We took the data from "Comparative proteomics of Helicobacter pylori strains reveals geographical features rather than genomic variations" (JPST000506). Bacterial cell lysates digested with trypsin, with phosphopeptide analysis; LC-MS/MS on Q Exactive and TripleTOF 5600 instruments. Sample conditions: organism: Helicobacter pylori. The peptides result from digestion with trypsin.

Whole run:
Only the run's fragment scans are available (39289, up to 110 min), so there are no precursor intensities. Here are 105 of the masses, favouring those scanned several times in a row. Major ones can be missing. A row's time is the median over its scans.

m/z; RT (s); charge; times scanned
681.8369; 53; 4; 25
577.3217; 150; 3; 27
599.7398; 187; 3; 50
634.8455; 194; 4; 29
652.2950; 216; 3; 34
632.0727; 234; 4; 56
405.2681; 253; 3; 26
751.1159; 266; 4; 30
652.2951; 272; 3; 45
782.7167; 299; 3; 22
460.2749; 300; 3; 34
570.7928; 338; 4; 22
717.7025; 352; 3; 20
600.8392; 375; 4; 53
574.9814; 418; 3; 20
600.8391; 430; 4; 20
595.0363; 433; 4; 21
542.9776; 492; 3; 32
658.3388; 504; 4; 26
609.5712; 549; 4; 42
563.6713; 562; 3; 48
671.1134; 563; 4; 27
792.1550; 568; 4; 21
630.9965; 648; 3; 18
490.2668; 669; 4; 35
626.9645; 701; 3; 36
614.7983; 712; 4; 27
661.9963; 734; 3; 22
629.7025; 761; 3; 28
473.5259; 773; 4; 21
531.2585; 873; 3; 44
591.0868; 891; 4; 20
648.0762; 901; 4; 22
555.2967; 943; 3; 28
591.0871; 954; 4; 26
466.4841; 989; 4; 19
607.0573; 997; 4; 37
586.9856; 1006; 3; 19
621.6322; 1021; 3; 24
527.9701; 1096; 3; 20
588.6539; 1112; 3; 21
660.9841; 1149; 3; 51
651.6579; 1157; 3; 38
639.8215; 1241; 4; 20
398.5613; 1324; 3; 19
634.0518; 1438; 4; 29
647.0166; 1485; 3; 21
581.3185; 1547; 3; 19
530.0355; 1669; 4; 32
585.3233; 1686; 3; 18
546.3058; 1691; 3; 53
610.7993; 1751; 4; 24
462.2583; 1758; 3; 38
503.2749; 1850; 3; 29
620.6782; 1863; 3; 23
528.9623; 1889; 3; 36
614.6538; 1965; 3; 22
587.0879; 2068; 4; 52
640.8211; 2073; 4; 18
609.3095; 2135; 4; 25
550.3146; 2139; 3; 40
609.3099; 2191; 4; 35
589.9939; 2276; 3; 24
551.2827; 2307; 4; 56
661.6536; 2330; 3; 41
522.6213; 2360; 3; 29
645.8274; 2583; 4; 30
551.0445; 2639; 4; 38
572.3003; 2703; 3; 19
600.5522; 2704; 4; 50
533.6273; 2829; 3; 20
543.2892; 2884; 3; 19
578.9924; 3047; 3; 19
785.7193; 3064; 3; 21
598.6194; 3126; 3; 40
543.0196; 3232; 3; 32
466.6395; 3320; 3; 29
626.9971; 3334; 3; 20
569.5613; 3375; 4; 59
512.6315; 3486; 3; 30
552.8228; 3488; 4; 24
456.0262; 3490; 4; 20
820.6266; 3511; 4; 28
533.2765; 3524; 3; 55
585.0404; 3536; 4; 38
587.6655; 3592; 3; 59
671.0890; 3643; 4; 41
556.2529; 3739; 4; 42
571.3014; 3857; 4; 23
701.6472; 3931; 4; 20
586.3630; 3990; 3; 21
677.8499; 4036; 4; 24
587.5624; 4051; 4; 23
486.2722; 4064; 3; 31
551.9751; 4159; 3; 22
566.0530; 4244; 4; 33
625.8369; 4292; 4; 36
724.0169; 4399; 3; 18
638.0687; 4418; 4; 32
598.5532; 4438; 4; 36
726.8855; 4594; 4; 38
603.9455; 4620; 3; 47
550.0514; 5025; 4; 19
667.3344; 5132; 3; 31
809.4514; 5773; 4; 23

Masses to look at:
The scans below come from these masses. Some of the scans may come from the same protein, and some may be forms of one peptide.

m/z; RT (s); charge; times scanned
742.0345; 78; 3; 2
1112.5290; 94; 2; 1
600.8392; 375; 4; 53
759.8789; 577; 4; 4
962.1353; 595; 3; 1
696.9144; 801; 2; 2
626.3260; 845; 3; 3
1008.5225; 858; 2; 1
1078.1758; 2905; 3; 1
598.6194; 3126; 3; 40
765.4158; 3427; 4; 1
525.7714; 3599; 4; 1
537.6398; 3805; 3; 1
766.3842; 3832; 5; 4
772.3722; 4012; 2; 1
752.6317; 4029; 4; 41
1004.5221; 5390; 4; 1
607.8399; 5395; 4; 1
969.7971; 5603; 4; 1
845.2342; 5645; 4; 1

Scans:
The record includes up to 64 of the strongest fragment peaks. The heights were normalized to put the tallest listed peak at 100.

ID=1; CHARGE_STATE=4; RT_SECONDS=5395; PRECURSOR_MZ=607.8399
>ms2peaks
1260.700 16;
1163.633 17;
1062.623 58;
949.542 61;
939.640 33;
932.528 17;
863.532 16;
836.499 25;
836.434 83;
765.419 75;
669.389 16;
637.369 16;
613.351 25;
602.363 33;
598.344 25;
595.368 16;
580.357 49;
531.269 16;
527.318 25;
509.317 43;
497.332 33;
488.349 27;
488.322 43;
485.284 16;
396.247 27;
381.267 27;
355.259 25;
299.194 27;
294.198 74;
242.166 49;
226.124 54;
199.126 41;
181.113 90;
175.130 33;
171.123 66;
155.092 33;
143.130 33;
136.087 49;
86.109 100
Fragment assignments: none
Matches: none found

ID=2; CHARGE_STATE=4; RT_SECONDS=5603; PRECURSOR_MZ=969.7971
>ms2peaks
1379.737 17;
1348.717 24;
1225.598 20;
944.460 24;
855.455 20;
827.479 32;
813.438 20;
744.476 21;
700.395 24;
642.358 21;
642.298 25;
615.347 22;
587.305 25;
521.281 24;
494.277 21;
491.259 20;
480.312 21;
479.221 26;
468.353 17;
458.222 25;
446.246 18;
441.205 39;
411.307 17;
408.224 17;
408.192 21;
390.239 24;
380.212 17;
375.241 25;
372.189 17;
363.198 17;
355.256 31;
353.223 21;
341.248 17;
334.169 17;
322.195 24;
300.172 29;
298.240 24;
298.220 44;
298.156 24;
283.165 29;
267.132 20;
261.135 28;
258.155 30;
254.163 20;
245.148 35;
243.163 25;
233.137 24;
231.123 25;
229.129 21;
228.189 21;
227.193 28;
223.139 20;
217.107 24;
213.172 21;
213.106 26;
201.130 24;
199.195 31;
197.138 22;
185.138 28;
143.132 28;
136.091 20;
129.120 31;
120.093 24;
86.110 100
Fragment assignments: 258.155: y(2)-18, 521.281: b(10)^2+, 587.305: y(5), 700.395: y(6), 813.438: b(8), 944.460: b(9), 1348.717: y(11)
Matches:
1. LADAKSVQMPYLGLAVFSLLLALIMYLLKLPDVEK | unlikely, 30%
2. LADAKSVQMPYLGLAVFSLILALIMYLLKLPDVEK | unlikely, 30%
Leucine and isoleucine cannot be told apart here.
Source protein: Putative glucose/galactose transporter (gluP, O25788), if the peptide is right

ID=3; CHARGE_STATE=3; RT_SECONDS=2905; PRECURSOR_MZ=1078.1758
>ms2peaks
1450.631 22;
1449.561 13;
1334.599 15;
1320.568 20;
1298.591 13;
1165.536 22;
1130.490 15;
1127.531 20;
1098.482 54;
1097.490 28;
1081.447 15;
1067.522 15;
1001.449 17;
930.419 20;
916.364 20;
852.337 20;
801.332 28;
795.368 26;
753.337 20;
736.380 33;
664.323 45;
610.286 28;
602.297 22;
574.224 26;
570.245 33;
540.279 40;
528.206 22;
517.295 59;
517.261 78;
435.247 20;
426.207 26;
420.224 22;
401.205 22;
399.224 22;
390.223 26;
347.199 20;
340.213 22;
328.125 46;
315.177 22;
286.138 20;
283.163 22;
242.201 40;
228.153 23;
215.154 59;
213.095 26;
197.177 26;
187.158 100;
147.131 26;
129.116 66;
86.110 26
Fragment assignments: none
Matches: no peptide assigned

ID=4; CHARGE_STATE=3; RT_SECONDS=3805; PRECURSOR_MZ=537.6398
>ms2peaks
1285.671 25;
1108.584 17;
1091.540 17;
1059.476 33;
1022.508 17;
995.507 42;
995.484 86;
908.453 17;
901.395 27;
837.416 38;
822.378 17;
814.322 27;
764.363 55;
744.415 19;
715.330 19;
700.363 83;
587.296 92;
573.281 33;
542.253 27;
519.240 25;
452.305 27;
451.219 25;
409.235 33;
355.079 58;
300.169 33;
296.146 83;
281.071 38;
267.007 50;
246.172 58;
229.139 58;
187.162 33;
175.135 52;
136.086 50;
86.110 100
Fragment assignments: none
Matches: unidentified

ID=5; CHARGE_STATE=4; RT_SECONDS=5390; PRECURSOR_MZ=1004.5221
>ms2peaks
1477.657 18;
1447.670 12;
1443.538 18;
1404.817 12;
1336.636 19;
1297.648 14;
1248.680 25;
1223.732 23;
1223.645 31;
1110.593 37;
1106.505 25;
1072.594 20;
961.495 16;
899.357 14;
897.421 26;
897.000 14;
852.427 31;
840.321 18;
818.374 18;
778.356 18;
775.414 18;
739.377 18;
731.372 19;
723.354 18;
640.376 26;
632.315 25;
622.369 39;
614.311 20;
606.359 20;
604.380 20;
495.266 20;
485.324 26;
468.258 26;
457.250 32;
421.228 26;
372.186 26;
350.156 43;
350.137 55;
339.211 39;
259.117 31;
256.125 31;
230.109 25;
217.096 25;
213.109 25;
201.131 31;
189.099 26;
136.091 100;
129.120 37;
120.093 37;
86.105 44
Fragment assignments: 350.137: b(3), 485.324: y(4), 622.369: y(5), 897.000: y(17)^2+, 1110.593: y(10), 1223.732: y(11)
Matches:
1. DAYVLSYEEIDQKIEELLAIGGTQILFQGGVHPQLK | possible, 60%
Source protein: Cyclic dehypoxanthine futalosine synthase (mqnC, A0A7K1P227), if the peptide is right

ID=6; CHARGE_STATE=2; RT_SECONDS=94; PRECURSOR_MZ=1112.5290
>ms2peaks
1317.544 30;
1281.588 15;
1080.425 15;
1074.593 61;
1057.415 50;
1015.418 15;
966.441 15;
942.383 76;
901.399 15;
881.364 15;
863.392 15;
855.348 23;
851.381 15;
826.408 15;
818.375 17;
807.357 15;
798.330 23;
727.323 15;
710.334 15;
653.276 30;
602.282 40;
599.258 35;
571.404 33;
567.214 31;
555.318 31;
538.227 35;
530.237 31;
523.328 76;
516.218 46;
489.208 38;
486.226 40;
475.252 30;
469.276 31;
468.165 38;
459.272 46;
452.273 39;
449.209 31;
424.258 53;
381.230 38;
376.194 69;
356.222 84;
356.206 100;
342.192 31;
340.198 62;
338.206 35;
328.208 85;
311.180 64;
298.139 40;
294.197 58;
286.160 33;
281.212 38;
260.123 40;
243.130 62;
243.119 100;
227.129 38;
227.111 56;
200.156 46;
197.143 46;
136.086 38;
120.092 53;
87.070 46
Fragment assignments: 356.206: b(4), 376.194: y(3), 469.276: b(5), 475.252: y(4), 798.330: y(6), 855.348: y(7), 942.383: y(8), 1057.415: y(9), 1317.544: y(11)
Matches:
1. GANLIVLPELFDSGYC[Carbamidomethyl]VNDK | probable, 90%
Source protein: Carbon-nitrogen hydrolase family protein (F7218_01030, A0A7K1NYI6)

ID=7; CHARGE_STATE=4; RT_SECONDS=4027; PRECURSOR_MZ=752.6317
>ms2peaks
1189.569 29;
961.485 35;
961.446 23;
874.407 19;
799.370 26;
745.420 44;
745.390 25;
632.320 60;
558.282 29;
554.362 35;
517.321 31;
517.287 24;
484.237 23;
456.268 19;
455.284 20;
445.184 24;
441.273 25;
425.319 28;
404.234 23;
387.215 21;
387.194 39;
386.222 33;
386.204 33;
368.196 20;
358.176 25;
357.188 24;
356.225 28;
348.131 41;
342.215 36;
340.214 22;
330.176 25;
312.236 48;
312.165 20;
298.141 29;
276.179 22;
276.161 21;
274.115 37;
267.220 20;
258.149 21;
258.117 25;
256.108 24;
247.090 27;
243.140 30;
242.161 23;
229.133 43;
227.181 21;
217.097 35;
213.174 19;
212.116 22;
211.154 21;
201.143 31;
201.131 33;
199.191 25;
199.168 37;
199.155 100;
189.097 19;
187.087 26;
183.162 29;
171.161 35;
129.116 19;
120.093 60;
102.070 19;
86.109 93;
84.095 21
Fragment assignments: none
Matches: no confident match

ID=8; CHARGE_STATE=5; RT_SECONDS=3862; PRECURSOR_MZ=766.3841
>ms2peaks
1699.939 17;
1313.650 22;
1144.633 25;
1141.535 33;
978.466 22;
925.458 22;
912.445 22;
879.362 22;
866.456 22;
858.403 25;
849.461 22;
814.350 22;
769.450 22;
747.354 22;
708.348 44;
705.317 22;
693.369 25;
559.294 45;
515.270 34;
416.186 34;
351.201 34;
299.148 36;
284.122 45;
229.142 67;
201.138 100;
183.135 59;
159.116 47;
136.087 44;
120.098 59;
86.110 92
Fragment assignments: none
Matches: no confident match

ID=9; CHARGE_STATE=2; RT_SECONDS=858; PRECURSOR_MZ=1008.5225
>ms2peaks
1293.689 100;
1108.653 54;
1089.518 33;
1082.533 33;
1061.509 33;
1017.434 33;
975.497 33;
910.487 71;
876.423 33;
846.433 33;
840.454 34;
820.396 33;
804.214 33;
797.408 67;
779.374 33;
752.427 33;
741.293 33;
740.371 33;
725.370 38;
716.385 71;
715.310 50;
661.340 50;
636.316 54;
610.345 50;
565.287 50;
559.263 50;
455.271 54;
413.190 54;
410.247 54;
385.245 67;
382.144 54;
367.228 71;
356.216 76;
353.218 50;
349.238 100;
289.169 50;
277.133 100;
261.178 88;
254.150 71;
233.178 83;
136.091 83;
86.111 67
Fragment assignments: 740.371: y(6), 779.374: y(7)-18, 797.408: y(7), 820.396: b(7)-17, 910.487: y(8), 1108.653: y(10), 1293.689: y(12)
Matches:
1. LFEYGINAVVLGDYLTTK | probable, 90%
Source protein: Biotin synthase (bioB, O25956)

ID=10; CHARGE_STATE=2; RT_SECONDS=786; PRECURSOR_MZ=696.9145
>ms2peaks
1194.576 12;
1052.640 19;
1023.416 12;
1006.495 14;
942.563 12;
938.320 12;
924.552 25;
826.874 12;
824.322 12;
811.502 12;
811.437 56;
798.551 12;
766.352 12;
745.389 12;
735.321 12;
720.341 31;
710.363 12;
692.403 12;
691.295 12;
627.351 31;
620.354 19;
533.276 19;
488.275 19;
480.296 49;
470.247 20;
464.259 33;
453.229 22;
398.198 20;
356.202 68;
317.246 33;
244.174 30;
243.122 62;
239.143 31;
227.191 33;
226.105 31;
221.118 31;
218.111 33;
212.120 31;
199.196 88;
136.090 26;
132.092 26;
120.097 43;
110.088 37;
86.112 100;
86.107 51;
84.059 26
Fragment assignments: 480.296: y(4), 627.351: y(5), 811.502: y(7), 924.552: y(8), 1052.640: y(9)
Matches:
1. LLNQILAFYGLK | probable, 90%
Source protein: Uncharacterized protein (B0X69_06955, A0A2A6Y817)

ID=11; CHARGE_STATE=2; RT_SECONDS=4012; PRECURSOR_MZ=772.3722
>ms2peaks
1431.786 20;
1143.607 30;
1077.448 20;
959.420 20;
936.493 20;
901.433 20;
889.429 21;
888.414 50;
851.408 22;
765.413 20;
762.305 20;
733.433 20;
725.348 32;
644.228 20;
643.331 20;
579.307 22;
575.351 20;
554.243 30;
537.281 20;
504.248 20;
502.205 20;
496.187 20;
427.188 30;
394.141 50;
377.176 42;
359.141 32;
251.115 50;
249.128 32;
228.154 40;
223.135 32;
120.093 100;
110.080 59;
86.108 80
Fragment assignments: none
Matches: none found

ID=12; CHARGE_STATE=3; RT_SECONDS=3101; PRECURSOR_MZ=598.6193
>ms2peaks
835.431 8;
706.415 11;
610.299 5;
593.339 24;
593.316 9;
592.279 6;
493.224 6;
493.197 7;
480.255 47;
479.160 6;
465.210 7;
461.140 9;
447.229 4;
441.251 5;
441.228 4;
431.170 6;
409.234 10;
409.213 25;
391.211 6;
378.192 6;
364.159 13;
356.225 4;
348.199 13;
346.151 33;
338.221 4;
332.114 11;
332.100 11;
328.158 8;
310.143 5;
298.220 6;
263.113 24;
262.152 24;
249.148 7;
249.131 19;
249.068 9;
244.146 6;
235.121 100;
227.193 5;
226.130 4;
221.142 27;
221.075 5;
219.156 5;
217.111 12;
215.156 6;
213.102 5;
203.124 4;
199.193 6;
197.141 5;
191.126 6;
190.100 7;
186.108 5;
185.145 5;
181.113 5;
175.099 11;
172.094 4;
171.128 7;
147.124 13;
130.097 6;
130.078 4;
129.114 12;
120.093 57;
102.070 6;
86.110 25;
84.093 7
Fragment assignments: 213.102: y(3)^2+, 348.199: b(3), 593.316: y(5)
Matches:
1. FSIPYTEYSIAPYDK | possible, 60%
Source protein: NH(3)-dependent NAD(+) synthetase (nadE, Q9ZMB0), if the peptide is right

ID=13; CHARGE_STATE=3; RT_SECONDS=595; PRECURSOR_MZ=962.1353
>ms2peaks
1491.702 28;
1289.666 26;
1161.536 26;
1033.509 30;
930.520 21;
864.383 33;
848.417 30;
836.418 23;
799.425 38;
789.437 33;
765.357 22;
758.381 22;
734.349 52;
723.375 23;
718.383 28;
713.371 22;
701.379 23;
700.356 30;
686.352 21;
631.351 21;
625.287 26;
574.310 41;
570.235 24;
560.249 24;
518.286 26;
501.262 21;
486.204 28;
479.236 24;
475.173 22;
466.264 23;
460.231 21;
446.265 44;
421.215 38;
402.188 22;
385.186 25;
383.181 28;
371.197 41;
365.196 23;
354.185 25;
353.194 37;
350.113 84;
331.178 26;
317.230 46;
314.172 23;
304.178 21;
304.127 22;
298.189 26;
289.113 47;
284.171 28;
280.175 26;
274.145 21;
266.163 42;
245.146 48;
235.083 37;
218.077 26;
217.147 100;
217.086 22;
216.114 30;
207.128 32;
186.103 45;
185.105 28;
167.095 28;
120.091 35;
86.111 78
Fragment assignments: 274.145: internal SVS, 280.175: b(3)-18, 298.189: b(3), 317.230: y(3), 371.197: internal PSVS, 402.188: internal IC[Carbamidomethyl]GA, 421.215: internal SVSF, 446.265: y(4), 466.264: b(5)-18, 574.310: y(6), 631.351: b(6), 700.356: b(7)-18, 718.383: b(7), 734.349: y(7), 799.425: b(8)-18, 930.520: b(9), 1033.509: y(10), 1161.536: y(11)
Matches:
1. LPSVSFSVISM[Oxidation]DLPFSQGQ[Deamidated]IC[Carbamidomethyl]GAEGIK | possible, 55%
2. LPSVSFSVISM[Oxidation]DLPFSQGQIC[Carbamidomethyl]GAEGIK isolated at M+1 | unlikely, 10%
Source protein: Thiol peroxidase (tpx, Q9ZKE7), if the peptide is right

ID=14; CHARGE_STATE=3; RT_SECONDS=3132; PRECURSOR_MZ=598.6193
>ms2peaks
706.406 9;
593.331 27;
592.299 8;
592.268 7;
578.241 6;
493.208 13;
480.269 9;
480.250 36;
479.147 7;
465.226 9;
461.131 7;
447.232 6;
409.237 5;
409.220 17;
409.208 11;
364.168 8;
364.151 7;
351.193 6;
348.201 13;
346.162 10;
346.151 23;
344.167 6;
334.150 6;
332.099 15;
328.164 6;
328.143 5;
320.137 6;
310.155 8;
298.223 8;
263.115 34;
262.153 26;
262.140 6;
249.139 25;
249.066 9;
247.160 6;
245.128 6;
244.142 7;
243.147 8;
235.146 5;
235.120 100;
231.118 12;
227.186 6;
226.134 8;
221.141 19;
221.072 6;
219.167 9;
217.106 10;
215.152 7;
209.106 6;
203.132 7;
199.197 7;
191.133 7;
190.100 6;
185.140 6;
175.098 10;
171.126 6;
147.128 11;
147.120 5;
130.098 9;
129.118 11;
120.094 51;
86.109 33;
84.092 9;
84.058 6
Fragment assignments: 217.106: b(2)-18, 262.140: y(2), 348.201: b(3)
Matches:
1. FSIPYTEYSIAPYDK | possible, 55%
Source protein: NH(3)-dependent NAD(+) synthetase (nadE, Q9ZMB0), if the peptide is right

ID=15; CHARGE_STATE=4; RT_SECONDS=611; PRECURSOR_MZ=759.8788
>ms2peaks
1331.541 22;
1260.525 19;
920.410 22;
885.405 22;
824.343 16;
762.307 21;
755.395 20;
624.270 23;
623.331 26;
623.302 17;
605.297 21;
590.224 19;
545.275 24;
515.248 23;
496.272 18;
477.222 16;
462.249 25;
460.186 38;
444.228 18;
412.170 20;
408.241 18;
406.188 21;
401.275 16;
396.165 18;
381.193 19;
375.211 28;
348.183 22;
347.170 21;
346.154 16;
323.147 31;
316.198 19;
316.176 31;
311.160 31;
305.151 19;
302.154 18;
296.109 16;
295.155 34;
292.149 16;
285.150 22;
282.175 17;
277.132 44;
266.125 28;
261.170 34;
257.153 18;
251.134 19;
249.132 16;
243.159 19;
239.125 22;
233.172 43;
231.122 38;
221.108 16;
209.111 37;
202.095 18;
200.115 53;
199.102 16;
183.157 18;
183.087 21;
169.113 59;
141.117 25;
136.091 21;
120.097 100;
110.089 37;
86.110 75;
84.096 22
Fragment assignments: 305.151: y(5)^2+, 347.170: b(3), 375.211: y(3), 444.228: y(4)-18, 462.249: y(4), 477.222: b(4)-17, 623.302: b(5), 755.395: precursor-18^4+, 824.343: b(7), 885.405: y(7), 920.410: b(8)-17
Matches:
1. AQFFENSILLPAFINAHTHFEFSNNK | probable, 90%
Source protein: a variant or close relative of Adenosine deaminase (HP_0267, O25046)

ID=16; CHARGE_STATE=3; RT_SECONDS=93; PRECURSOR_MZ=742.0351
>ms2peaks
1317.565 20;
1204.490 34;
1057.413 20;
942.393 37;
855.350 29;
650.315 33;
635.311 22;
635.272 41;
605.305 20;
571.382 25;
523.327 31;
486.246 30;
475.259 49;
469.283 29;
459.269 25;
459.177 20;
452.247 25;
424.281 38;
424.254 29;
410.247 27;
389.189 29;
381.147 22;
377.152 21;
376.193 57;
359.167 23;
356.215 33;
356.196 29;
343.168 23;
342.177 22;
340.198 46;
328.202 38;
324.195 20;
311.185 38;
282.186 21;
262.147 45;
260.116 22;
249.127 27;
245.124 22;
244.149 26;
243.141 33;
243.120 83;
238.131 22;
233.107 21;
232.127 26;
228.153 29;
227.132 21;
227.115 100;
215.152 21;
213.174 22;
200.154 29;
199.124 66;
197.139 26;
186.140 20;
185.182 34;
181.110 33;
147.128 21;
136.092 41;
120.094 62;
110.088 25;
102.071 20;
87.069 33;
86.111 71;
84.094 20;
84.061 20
The same neutral mass as scan 6, in a different charge state and at about the same time. The peaks in common include that scan's b(4), b(5), y(3), y(4), y(7), y(8), y(9) and y(11).
Fragment assignments: 238.131: y(4)^2+, 262.147: y(2), 328.202: a(4), 356.196: b(4), 359.167: y(3)-17, 376.193: y(3), 452.247: b(5)-17, 469.283: b(5), 475.259: y(4), 635.272: y(5), 855.350: y(7), 942.393: y(8), 1057.413: y(9), 1204.490: y(10), 1317.565: y(11)
Matches:
1. GANLIVLPELFDSGYC[Carbamidomethyl]VNDK | confident, 99%
Source protein: Carbon-nitrogen hydrolase family protein (F7218_01030, A0A7K1NYI6)

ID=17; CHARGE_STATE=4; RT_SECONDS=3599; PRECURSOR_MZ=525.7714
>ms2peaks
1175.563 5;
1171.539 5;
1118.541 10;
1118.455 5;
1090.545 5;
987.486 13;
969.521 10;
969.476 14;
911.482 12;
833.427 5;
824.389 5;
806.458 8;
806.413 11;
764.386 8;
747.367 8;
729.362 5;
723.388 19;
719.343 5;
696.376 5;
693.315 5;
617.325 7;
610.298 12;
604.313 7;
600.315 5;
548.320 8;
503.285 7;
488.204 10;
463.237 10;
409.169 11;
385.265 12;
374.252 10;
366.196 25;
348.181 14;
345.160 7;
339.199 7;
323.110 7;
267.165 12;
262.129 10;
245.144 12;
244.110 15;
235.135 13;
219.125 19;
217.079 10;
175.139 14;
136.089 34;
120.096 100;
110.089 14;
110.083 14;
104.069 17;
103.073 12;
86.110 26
Fragment assignments: 348.181: b(3)-18, 374.252: y(3), 463.237: b(4), 503.285: y(4), 600.315: y(5)-17, 610.298: b(5), 617.325: y(5), 723.388: b(6), 747.367: y(6)-17, 764.386: y(6), 806.413: b(7)-18, 911.482: y(7), 969.476: b(8)-18, 987.486: b(8), 1090.545: a(9), 1118.541: b(9), 1171.539: b(10)-18
Matches:
1. DLHPFLTYMAFFNENLK | confident, 99%
Source protein: HrgA protein (HGK51_04165, A0ABD7CCY7)

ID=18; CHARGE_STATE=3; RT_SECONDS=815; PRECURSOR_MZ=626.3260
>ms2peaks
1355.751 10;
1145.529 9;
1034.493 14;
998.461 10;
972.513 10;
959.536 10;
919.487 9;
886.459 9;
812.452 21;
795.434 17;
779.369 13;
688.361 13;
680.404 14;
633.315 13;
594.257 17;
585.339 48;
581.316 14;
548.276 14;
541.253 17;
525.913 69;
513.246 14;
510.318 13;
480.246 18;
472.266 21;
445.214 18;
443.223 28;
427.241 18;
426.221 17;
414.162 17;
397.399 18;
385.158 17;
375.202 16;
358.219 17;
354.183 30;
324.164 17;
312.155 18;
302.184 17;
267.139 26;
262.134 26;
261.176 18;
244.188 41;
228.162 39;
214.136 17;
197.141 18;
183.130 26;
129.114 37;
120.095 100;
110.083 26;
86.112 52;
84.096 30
Fragment assignments: none
Matches: unknown

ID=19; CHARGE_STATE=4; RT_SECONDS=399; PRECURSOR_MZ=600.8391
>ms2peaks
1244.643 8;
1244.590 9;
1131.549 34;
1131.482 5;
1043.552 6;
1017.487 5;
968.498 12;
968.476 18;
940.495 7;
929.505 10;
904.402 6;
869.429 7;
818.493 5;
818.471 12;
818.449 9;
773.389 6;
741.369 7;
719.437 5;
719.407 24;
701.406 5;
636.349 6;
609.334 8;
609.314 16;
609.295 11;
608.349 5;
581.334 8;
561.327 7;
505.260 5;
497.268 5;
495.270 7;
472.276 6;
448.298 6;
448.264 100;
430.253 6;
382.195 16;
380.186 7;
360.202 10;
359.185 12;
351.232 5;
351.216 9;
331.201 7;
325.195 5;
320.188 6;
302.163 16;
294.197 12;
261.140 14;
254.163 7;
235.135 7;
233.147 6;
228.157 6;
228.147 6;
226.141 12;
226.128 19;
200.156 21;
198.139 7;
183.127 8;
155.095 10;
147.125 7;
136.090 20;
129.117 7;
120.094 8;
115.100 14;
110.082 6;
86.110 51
Fragment assignments: 261.140: y(4)-17^2+, 325.195: y(5)-17^2+, 472.276: y(7)-17^2+, 505.260: b(4)-17, 1244.643: y(11)
Matches:
1. NFLFLNFLFLGGGFFKPFFK | possible, 60%
Source protein: Uncharacterized protein (BB413_01405, A0A2A6XHC9), if the peptide is right

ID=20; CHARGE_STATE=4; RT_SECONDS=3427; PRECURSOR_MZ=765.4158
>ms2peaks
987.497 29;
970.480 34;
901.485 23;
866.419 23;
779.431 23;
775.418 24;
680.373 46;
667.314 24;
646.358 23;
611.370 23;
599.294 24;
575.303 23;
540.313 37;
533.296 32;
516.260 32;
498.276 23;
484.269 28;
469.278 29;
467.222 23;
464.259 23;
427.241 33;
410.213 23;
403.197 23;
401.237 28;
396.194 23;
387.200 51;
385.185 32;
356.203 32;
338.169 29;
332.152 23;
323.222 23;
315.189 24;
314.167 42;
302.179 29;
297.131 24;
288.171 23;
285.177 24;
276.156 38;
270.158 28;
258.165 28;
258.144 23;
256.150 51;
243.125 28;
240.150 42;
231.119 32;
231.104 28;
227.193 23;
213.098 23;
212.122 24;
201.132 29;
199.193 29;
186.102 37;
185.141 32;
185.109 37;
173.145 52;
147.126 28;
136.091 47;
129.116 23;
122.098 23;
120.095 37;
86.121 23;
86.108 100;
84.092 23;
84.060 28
Fragment assignments: none
Matches: unknown

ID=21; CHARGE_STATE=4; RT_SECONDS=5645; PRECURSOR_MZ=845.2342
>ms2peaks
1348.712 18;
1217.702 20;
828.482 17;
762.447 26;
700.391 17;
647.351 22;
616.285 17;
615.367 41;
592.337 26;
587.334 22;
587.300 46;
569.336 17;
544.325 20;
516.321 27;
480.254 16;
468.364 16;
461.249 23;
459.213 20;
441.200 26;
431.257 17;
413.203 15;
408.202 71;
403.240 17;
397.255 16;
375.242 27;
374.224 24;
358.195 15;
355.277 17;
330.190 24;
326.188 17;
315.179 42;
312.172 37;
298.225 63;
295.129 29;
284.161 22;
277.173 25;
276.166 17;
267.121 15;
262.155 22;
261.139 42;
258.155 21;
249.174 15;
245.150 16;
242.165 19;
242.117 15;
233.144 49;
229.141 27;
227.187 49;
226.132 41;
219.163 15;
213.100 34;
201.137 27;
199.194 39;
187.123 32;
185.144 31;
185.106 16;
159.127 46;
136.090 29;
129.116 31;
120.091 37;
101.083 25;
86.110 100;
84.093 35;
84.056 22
Fragment assignments: 258.155: y(2)-18, 276.166: y(2), 358.195: y(3)-17, 587.300: y(5), 700.391: y(6), 828.482: y(7), 1217.702: y(10), 1348.712: y(11)
Matches:
1. SVQMPYLGLAVFSLLLALIMYLLKLPDVEK | unlikely, 30%
2. SVQMPYLGLAVFSLILALIMYLLKLPDVEK | unlikely, 30%
Leucine and isoleucine cannot be told apart here.
Source protein: Putative glucose/galactose transporter (gluP, O25788), if the peptide is right

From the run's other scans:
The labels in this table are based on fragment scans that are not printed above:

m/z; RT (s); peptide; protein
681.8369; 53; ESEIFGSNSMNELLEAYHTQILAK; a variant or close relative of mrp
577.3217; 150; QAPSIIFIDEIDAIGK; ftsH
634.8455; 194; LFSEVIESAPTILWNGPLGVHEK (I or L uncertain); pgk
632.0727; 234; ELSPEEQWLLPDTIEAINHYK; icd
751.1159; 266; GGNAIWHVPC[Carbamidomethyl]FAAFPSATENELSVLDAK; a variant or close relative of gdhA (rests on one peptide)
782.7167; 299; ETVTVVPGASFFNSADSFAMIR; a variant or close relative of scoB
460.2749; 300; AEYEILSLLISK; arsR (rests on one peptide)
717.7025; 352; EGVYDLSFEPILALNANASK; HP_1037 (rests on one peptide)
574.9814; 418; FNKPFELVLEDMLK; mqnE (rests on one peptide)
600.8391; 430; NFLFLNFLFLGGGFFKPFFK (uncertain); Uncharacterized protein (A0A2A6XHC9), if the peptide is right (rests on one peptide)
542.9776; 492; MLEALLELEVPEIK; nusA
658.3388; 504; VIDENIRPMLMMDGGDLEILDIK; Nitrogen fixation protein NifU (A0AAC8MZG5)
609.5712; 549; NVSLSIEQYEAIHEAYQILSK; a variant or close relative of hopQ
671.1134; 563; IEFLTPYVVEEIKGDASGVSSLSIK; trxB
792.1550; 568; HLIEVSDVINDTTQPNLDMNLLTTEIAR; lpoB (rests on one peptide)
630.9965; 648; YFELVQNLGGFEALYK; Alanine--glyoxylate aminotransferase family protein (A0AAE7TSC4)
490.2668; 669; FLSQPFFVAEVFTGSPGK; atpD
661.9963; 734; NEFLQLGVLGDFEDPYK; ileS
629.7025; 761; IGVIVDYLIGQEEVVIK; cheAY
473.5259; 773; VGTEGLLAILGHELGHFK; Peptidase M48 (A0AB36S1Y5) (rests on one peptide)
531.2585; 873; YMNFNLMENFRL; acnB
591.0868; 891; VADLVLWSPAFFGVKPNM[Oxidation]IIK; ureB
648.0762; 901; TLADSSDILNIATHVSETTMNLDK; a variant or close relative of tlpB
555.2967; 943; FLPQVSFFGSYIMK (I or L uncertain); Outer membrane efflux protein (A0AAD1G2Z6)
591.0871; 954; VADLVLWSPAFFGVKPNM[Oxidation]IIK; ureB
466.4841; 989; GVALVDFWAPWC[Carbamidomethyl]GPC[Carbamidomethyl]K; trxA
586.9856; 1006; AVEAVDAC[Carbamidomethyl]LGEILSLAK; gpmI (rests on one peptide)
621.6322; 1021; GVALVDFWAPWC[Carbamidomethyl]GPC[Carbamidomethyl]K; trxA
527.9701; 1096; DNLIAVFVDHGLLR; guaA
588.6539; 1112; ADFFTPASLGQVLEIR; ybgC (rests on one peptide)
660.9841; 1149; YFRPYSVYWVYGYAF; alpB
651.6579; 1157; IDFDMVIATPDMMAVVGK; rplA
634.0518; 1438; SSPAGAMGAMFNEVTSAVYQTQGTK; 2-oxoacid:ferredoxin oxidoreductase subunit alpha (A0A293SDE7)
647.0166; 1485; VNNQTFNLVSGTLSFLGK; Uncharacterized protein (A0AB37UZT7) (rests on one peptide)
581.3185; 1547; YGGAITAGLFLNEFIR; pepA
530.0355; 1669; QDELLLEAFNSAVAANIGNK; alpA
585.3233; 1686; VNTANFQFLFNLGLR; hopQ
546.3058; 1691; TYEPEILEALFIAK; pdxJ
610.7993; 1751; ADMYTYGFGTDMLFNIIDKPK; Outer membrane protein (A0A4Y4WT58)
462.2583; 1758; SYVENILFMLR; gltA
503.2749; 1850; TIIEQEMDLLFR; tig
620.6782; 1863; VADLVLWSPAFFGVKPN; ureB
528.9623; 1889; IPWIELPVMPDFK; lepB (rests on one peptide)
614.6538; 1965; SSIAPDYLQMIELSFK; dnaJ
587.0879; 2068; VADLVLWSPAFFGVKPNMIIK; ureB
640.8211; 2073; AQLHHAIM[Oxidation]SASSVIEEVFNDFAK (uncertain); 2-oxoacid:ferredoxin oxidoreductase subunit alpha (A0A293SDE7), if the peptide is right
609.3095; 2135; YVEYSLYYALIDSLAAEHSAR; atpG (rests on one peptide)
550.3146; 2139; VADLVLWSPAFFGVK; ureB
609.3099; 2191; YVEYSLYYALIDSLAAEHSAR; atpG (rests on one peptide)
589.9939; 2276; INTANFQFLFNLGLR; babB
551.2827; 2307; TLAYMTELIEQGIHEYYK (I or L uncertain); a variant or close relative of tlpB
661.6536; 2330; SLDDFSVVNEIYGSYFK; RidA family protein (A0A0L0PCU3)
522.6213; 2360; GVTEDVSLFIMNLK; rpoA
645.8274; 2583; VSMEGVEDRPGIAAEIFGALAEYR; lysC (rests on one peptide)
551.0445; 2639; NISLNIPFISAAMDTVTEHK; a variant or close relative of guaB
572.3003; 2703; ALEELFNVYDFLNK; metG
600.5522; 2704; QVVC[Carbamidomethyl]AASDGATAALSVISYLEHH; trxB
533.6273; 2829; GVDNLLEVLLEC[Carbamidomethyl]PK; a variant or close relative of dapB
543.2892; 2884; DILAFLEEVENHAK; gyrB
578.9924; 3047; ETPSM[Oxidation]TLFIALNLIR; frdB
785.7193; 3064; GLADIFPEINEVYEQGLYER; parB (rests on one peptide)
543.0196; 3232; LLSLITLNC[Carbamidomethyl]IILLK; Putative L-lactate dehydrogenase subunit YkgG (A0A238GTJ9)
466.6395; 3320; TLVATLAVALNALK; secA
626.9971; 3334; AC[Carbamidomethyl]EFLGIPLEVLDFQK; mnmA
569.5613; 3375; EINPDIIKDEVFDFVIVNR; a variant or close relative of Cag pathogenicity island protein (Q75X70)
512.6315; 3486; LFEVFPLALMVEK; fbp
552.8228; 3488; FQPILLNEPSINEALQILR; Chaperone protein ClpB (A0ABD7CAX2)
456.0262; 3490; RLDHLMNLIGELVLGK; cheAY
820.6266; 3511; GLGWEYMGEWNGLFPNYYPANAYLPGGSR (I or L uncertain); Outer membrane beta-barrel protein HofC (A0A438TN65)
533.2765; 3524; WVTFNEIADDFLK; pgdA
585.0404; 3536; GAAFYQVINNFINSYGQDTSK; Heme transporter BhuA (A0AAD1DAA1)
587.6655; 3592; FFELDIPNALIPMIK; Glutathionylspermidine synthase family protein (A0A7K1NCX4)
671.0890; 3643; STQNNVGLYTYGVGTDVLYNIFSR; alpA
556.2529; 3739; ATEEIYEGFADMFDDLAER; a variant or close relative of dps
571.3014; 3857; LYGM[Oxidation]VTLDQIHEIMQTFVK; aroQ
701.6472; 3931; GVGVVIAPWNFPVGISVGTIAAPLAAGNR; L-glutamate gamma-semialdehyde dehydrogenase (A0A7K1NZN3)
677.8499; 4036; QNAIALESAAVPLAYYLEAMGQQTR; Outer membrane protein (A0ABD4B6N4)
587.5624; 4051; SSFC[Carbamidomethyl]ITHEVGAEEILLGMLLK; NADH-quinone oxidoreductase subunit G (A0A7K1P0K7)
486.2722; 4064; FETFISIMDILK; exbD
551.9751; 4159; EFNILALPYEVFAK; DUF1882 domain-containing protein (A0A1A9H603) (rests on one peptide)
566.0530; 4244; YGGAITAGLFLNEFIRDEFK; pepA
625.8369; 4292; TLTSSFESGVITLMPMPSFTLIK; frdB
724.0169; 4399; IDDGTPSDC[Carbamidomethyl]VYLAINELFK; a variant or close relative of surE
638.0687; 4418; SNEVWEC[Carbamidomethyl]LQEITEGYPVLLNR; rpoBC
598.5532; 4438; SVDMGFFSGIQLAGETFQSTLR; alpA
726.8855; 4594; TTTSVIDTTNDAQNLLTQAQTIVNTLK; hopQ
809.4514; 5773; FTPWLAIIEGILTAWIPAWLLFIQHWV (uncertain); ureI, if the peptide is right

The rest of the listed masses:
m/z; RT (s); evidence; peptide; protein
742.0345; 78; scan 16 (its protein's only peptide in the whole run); GANLIVLPELFDSGYC[Carbamidomethyl]VNDK; Carbon-nitrogen hydrolase family protein (A0A7K1NYI6) (rests on one peptide)
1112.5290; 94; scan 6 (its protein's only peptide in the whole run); GANLIVLPELFDSGYC[Carbamidomethyl]VNDK; Carbon-nitrogen hydrolase family protein (A0A7K1NYI6) (rests on one peptide)
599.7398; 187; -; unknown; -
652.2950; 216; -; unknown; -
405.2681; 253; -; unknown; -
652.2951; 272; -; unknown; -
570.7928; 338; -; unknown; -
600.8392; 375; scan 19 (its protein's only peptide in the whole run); NFLFLNFLFLGGGFFKPFFK (uncertain); Uncharacterized protein (A0A2A6XHC9), if the peptide is right (rests on one peptide)
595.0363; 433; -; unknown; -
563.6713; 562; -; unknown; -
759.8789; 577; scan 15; AQFFENSILLPAFINAHTHFEFSNNK; a variant or close relative of HP_0267
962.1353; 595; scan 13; LPSVSFSVISM[Oxidation]DLPFSQGQ[Deamidated]IC[Carbamidomethyl]GAEGIK (uncertain); tpx, if the peptide is right
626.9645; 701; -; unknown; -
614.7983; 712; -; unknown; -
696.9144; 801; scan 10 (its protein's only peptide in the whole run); LLNQILAFYGLK; Uncharacterized protein (A0A2A6Y817) (rests on one peptide)
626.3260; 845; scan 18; unknown; -
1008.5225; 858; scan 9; LFEYGINAVVLGDYLTTK; bioB
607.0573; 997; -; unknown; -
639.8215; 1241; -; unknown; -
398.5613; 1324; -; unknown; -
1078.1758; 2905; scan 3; unknown; -
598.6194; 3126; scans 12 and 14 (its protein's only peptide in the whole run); FSIPYTEYSIAPYDK (uncertain); nadE, if the peptide is right (rests on one peptide)
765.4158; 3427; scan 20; unknown; -
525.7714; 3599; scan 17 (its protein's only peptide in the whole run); DLHPFLTYMAFFNENLK; HrgA protein (A0ABD7CCY7) (rests on one peptide)
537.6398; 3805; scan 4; unknown; -
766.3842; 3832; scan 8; unknown; -
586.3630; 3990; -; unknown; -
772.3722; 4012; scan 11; unknown; -
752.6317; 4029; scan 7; unknown; -
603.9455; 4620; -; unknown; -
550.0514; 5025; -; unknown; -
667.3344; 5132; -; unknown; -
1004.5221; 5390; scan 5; DAYVLSYEEIDQKIEELLAIGGTQILFQGGVHPQLK (uncertain); mqnC, if the peptide is right
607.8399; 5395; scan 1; unknown; -
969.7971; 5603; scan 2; LADAKSVQMPYLGLAVFSLLLALIMYLLKLPDVEK (only a guess); gluP, if the peptide is right
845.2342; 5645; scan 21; SVQMPYLGLAVFSLLLALIMYLLKLPDVEK (only a guess); gluP, if the peptide is right